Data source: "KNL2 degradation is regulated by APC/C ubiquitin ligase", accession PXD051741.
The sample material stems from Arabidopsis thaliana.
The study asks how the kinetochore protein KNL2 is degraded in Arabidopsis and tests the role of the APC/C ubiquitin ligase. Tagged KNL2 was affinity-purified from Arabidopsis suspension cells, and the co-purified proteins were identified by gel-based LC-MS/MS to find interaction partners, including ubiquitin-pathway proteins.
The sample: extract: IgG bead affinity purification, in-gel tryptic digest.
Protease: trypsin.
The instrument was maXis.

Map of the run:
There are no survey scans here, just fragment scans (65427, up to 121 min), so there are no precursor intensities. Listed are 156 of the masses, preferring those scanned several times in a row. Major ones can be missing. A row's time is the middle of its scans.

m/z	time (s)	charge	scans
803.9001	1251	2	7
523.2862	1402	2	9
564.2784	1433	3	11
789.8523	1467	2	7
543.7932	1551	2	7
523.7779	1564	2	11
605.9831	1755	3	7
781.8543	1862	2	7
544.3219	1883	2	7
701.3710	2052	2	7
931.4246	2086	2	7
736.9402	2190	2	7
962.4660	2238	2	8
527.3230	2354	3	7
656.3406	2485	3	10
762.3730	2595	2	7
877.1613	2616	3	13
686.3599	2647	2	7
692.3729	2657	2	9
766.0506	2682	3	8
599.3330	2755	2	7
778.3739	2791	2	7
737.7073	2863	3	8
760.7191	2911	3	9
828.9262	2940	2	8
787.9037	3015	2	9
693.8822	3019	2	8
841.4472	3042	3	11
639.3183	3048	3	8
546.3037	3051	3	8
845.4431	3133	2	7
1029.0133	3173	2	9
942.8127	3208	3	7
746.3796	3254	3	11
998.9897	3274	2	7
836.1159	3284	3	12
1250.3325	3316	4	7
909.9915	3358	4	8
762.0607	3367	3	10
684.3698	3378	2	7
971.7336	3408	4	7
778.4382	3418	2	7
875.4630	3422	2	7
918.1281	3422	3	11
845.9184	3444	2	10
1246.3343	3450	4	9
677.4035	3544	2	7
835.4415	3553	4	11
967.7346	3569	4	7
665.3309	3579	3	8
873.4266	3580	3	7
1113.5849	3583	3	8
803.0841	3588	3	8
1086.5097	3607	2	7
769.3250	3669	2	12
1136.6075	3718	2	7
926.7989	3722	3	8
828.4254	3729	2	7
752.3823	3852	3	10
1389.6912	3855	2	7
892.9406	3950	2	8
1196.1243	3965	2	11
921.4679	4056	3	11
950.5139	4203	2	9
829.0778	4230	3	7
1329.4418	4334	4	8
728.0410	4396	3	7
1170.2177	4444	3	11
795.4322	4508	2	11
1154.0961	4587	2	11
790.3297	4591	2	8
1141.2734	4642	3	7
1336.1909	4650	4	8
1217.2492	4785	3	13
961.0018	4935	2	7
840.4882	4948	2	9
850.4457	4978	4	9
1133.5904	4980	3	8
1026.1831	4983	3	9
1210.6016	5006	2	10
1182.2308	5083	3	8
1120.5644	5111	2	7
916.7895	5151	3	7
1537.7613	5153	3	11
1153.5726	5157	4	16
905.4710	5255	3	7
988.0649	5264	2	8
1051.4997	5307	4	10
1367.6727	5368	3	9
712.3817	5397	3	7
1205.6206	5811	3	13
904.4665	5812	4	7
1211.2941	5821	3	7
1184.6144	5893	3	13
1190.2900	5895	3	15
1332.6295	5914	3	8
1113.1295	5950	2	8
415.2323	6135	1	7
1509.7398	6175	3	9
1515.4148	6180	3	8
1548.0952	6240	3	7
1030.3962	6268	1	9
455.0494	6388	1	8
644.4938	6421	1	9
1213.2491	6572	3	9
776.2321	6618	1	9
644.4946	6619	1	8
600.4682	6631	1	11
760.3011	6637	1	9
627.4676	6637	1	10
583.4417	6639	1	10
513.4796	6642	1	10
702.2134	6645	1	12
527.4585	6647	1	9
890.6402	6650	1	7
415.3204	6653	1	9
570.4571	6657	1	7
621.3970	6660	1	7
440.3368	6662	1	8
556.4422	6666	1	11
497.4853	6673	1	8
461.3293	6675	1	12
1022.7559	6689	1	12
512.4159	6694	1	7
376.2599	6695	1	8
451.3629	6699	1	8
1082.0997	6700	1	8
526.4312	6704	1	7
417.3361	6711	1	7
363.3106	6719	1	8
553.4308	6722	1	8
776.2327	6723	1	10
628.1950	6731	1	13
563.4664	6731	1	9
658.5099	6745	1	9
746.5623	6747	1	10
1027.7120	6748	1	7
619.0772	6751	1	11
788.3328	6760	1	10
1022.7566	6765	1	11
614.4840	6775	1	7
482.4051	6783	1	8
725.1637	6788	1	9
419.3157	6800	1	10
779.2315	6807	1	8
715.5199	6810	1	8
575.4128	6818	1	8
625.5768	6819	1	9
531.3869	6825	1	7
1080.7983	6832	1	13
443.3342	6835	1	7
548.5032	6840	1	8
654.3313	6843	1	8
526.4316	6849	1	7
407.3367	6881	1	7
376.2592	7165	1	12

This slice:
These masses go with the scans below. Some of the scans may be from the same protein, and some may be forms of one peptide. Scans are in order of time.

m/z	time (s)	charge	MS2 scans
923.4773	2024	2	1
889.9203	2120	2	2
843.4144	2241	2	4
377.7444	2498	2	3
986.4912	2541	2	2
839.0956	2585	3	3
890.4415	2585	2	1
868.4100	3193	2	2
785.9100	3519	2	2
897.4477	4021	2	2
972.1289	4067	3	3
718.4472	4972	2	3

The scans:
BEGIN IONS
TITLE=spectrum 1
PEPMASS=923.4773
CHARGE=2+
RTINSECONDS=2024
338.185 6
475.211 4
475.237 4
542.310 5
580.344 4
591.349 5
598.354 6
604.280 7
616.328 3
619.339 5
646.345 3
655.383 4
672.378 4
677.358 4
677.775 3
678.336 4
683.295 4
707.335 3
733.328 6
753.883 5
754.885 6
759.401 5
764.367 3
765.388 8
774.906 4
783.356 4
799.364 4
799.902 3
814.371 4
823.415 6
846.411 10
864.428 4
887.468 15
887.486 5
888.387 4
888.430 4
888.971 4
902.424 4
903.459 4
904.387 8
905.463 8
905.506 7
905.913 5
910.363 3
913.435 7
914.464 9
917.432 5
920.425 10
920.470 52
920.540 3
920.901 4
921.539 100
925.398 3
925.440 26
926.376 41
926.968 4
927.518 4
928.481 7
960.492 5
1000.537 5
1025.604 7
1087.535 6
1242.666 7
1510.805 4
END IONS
Ranking:
#1 ISHHEEIIEAANEVVR	0.90
From: Tripeptidyl-peptidase 2 (TPP2, F4JVN6)
Peaks accounted for: {"b3": 338.185, "b4": 475.237, "b5": 604.280, "y12-H2O++": 677.358, "b6": 733.328, "y13++": 754.885, "y14++": 823.415, "b7": 846.411, "y8": 887.468, "parent-H2O++": 914.464, "y9": 1000.537, "y11": 1242.666}

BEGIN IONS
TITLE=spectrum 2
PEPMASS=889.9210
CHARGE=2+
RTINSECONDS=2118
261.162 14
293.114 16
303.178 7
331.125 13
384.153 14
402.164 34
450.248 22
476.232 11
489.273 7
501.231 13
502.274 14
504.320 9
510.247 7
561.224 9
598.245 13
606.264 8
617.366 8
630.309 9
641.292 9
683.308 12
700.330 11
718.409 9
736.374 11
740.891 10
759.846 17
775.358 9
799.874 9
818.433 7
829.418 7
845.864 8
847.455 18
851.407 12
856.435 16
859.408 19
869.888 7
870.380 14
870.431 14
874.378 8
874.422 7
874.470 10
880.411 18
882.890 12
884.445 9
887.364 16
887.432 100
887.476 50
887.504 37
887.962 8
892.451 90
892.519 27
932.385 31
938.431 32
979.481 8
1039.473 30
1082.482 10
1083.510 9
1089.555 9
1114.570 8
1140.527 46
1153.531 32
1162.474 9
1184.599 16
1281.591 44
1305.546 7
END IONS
Ranking:
#1 FLLDKTEPEDDEAEK	0.90
From: Tripeptidyl-peptidase 2 (TPP2, F4JVN6)
Peaks accounted for: {"b2": 261.162, "y4": 476.232, "b4": 489.273, "b5": 617.366, "b6": 718.409, "y13++": 759.846, "b7": 847.455, "y8": 932.385, "y10": 1162.474}

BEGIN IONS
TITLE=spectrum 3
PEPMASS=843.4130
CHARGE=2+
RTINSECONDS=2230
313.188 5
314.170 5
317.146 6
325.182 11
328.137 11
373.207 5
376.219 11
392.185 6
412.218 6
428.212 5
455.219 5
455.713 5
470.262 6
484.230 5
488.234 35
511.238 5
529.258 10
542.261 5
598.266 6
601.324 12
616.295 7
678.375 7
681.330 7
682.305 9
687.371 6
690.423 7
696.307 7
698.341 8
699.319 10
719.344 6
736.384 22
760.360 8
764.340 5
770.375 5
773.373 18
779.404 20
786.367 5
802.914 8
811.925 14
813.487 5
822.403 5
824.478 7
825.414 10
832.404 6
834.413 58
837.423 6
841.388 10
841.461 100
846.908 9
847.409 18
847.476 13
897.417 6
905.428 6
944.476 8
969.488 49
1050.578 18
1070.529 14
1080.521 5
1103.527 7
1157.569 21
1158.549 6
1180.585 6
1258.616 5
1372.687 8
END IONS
Ranking:
#1 ALENTSTPVGDLPEDK	0.99
From: Tripeptidyl-peptidase 2 (TPP2, F4JVN6)
Peaks accounted for: {"b3": 314.170, "b4": 428.212, "y4": 488.234, "b5": 529.258, "y5": 601.324, "b6": 616.295, "y6-H2O": 698.341, "b7-H2O": 699.319, "y7": 773.373, "parent-H2O++": 834.413, "y9": 969.488, "y10": 1070.529, "y11": 1157.569, "b12-H2O": 1180.585, "y12": 1258.616}

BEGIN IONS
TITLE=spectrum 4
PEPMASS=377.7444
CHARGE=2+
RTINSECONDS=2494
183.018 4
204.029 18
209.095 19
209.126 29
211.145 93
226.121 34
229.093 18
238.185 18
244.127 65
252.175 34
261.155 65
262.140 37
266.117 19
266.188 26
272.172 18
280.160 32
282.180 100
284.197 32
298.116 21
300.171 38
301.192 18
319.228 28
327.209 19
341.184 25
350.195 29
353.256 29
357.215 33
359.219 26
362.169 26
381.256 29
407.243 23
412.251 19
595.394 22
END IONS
Ranking:
#1 PIAVLNK	0.85
From: Tripeptidyl-peptidase 2 (TPP2, F4JVN6)
Peaks accounted for: {"b2": 211.145, "y2-NH3": 244.127, "y2": 261.155, "b3": 282.180, "int IAV": 284.197, "a4": 353.256, "y3-NH3": 357.215, "b4": 381.256}

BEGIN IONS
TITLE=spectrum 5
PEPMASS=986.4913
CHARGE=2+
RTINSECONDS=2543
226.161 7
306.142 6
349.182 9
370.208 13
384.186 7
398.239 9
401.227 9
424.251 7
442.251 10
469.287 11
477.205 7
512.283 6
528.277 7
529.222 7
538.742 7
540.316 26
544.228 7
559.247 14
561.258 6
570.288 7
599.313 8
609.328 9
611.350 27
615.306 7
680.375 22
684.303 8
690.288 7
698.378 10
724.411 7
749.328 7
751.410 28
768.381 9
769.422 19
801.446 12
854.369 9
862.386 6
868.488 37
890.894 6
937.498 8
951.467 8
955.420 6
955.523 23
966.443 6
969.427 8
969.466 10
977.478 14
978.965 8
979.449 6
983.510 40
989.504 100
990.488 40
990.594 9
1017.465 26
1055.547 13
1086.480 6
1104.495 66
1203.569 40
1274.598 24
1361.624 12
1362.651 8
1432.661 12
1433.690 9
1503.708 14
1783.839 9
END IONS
Ranking:
#1 VAVAGAAASAVSPSSFSYSSR	0.90
From: Translation initiation factor eIF2B subunit delta (At5g38640, A0A654G655)
Peaks accounted for: {"y3": 349.182, "b5": 398.239, "b7": 540.316, "b8": 611.350, "b9-H2O": 680.375, "b9": 698.378, "b10-H2O": 751.410, "b10": 769.422, "b11": 868.488, "b12-H2O": 937.498, "b12": 955.523, "parent-H2O++": 977.478, "y9": 1017.465, "y10-H2O": 1086.480, "y10": 1104.495, "y11": 1203.569, "y12": 1274.598, "y13": 1361.624, "y14": 1432.661, "y15": 1503.708, "y19-H2O": 1783.839}

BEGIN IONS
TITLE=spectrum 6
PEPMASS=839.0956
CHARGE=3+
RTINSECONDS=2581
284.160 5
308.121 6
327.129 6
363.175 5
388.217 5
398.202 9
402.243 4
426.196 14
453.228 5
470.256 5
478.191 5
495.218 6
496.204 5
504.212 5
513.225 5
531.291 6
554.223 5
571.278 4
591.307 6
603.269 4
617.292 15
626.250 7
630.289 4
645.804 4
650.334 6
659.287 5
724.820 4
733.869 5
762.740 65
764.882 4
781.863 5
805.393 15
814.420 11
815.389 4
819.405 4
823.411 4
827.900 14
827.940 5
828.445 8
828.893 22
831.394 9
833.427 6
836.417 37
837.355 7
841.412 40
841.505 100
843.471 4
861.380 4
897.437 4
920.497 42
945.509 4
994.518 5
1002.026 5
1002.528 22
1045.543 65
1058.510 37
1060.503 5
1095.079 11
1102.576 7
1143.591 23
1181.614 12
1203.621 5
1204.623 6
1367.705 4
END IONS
Ranking:
#1 DNPVSYPISYVVPPNKPEEDKK	0.90
From: Tripeptidyl-peptidase 2 (TPP2, F4JVN6)
Peaks accounted for: {"int PVS": 284.160, "b3": 327.129, "a4": 398.202, "b4": 426.196, "b5-H2O": 495.218, "b5-NH3": 496.204, "b5": 513.225, "y10++": 591.307, "y20+++": 762.740, "parent-NH3+++": 833.427, "y16++": 920.497, "y17++": 1002.026, "y18++": 1045.543, "y19++": 1095.079, "y20++": 1143.591, "y10": 1181.614}

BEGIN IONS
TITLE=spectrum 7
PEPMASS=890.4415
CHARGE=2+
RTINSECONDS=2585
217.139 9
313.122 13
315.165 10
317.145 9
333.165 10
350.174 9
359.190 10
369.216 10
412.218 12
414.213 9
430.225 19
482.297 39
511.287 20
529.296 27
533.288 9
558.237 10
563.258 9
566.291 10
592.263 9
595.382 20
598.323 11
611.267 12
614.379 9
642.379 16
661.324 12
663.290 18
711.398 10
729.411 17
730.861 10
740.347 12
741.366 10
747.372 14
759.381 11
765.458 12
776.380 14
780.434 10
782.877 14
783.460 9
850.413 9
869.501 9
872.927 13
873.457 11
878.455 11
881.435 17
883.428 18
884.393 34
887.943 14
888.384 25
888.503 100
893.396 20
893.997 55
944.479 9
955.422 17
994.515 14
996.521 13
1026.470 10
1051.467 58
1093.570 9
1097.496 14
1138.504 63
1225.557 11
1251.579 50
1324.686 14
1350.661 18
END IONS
Ranking:
#1 LTSGAVLSPSEASEEFR	0.90
From: hypothetical protein (AT9943_LOCUS5896, A0A7G2EA08)
Peaks accounted for: {"int SGAV": 315.165, "int TSGA": 317.145, "b4": 359.190, "b5-H2O": 412.218, "b5": 430.225, "b6-H2O": 511.287, "b6": 529.296, "b7": 642.379, "b8-H2O": 711.398, "b8": 729.411, "parent-H2O++": 881.435, "y9": 1051.467, "y10": 1138.504, "y11": 1251.579, "y12": 1350.661}

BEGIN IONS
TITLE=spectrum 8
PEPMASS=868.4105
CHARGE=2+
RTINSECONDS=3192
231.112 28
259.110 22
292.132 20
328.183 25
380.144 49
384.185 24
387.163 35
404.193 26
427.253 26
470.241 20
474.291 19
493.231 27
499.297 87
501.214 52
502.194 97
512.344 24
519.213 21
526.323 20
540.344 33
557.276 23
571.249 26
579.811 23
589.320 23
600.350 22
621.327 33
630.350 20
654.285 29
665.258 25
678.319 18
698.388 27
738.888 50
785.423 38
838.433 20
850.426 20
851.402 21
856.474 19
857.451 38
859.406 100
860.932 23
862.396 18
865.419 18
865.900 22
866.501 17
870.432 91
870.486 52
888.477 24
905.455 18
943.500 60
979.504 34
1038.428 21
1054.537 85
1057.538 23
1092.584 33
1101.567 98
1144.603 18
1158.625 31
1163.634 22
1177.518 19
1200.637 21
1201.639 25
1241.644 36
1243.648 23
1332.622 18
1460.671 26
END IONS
Ranking:
#1 QFQDYPC[Carbamidomethyl]VFYQIK	0.90
From: Tripeptidyl-peptidase 2 (TPP2, F4JVN6)
Peaks accounted for: {"b2-NH3": 259.110, "b3-NH3": 387.163, "b3": 404.193, "b4-H2O": 501.214, "b4-NH3": 502.194, "b4": 519.213, "b5-NH3": 665.258, "y5": 698.388, "parent-H2O++": 859.406, "b8": 1038.428, "y8": 1054.537, "y10": 1332.622, "y11": 1460.671}

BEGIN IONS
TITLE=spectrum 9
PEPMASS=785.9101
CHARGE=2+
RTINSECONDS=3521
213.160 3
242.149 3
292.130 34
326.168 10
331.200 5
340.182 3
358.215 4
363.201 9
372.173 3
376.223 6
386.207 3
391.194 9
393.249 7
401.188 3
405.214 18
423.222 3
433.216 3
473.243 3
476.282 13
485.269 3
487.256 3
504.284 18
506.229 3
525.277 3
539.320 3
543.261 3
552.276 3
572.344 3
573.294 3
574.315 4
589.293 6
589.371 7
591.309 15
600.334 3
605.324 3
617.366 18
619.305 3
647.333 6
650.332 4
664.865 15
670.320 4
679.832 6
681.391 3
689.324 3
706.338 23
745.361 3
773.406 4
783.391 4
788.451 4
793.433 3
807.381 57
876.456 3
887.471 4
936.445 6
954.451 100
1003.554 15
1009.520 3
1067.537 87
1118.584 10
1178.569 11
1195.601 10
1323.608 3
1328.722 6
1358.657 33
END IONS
Ranking:
#1 LVYQLFTDDLTSR	0.99
From: Tripeptidyl-peptidase 2 (TPP2, F4JVN6)
Peaks accounted for: {"b2": 213.160, "int QL": 242.149, "int YQ": 292.130, "b3-H2O": 358.215, "y3": 363.201, "b3": 376.223, "int VYQ": 391.194, "int YQL": 405.214, "y4": 476.282, "b4-NH3": 487.256, "b4": 504.284, "y5-H2O": 573.294, "y10-H2O++": 589.293, "a5": 589.371, "y5": 591.309, "b5-NH3": 600.334, "b5": 617.366, "y11++": 679.832, "y6": 706.338, "y7": 807.381, "y8-H2O": 936.445, "y8": 954.451, "y9": 1067.537, "y10-NH3": 1178.569, "y10": 1195.601, "y11": 1358.657}

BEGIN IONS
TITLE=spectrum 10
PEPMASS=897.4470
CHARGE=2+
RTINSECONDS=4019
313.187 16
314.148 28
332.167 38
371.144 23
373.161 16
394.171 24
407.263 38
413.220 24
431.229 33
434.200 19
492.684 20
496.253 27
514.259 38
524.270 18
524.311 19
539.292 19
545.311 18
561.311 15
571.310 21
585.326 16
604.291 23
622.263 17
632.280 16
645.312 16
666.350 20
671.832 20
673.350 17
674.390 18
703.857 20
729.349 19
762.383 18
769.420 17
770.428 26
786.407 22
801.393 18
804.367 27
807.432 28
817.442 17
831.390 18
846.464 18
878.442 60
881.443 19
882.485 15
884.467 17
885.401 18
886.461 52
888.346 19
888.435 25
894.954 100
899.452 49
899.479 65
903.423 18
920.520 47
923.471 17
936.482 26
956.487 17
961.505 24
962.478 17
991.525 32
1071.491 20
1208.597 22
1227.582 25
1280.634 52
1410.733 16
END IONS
Ranking:
#1 TVANQPPVISFQQMSF	0.75
From: Tripeptidyl-peptidase 2 (TPP2, F4JVN6), if the peptide is right
Peaks accounted for: {"b5-H2O": 496.253, "b5": 514.259, "y5-H2O": 622.263, "b8": 807.432, "parent-H2O++": 888.435, "b9": 920.520, "y11": 1280.634, "b13": 1410.733}

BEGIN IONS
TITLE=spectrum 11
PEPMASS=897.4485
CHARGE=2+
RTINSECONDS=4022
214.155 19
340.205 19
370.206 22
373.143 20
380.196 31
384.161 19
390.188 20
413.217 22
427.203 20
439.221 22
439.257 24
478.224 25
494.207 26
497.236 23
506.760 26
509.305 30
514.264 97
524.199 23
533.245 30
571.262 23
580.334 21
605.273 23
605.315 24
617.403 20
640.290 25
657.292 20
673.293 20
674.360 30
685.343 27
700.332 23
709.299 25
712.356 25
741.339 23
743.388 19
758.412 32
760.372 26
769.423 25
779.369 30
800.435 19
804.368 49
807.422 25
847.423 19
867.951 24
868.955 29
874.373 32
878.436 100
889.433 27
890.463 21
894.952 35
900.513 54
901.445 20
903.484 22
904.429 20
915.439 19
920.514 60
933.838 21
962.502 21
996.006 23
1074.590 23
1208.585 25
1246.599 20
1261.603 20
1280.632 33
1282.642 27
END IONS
Ranking:
#1 TVANQPPVISFQQMSF	0.45
From: Tripeptidyl-peptidase 2 (TPP2, F4JVN6), if the peptide is right
Peaks accounted for: {"y3": 384.161, "y4-H2O": 494.207, "b5-NH3": 497.236, "b5": 514.264, "b8": 807.422, "y7": 874.373, "b9-NH3": 903.484, "b9": 920.514, "y11": 1280.632}

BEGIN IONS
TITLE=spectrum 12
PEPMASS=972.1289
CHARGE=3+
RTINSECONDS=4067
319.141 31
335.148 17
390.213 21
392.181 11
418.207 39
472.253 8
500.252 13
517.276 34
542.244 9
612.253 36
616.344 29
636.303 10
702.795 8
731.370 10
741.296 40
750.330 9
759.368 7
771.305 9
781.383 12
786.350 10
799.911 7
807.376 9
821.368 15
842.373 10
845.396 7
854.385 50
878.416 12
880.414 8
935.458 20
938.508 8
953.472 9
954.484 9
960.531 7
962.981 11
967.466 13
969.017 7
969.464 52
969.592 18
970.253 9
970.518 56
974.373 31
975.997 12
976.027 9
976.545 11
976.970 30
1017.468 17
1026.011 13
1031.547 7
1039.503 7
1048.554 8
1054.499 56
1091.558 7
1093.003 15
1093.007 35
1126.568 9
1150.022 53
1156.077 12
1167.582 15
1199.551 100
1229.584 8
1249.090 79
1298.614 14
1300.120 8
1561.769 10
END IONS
Ranking:
#1 GFNVVVDPTNLGDGVHYFEVYGIDC[Carbamidomethyl]K	0.60
From: Tripeptidyl-peptidase 2 (TPP2, F4JVN6), if the peptide is right
Peaks accounted for: {"b3": 319.141, "a4": 390.213, "int EVY": 392.181, "b4": 418.207, "b5-NH3": 500.252, "b5": 517.276, "b6": 616.344, "b7": 731.370, "y14-H2O++": 842.373, "y20++": 1150.022, "y21++": 1199.551, "y22++": 1249.090, "y23++": 1298.614}

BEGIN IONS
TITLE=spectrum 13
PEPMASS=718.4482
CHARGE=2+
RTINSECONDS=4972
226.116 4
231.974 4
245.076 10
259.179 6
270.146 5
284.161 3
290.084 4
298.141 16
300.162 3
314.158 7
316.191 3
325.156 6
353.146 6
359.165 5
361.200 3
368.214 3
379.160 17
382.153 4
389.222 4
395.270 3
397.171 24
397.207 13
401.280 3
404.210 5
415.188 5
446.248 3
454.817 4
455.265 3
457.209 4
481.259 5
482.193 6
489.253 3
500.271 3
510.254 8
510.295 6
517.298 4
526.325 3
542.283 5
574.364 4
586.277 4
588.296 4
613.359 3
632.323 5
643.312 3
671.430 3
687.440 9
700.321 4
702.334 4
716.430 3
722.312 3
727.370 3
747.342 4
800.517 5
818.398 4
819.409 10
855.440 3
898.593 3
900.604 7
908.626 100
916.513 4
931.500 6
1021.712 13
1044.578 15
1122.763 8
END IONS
Ranking:
#1 DPTTIPALLLLLR	0.90
From: hypothetical protein (AT9943_LOCUS5896, A0A7G2EA08)
Peaks accounted for: {"b4-H2O": 397.171, "y3": 401.280, "b4": 415.188, "y8++": 454.817, "b5-H2O": 510.254, "int PTTIP": 510.295, "y8": 908.626, "y9": 1021.712, "y10": 1122.763}

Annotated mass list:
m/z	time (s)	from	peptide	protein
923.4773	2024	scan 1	ISHHEEIIEAANEVVR	TPP2
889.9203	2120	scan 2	FLLDKTEPEDDEAEK	TPP2
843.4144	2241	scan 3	ALENTSTPVGDLPEDK	TPP2
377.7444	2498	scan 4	PIAVLNK	TPP2
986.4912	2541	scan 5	VAVAGAAASAVSPSSFSYSSR	Translation initiation factor eIF2B subunit delta (A0A654G655)
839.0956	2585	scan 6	DNPVSYPISYVVPPNKPEEDKK	TPP2
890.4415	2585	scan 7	LTSGAVLSPSEASEEFR	hypothetical protein (A0A7G2EA08)
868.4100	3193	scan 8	QFQDYPC[Carbamidomethyl]VFYQIK	TPP2
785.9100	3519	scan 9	LVYQLFTDDLTSR	TPP2
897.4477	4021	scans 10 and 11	TVANQPPVISFQQMSF (uncertain)	TPP2, if the peptide is right
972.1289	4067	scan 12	GFNVVVDPTNLGDGVHYFEVYGIDC[Carbamidomethyl]K (uncertain)	TPP2, if the peptide is right
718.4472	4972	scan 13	DPTTIPALLLLLR	hypothetical protein (A0A7G2EA08)

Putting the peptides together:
- Scans 1, 2, 3, 4, 6, 8 and 9: 7 peptides of Tripeptidyl-peptidase 2 (TPP2, F4JVN6). These scans cover residues 218-230, 590-605, 624-636, 906-912, 1108-1129, 1205-1220 and 1230-1244 of its 1380 residues. Scans 10, 11 and 12 may belong here too.
- Scans 7 and 13: 2 peptides of hypothetical protein (AT9943_LOCUS5896, A0A7G2EA08). These scans cover residues 46-58 and 138-154 of its 1469 residues.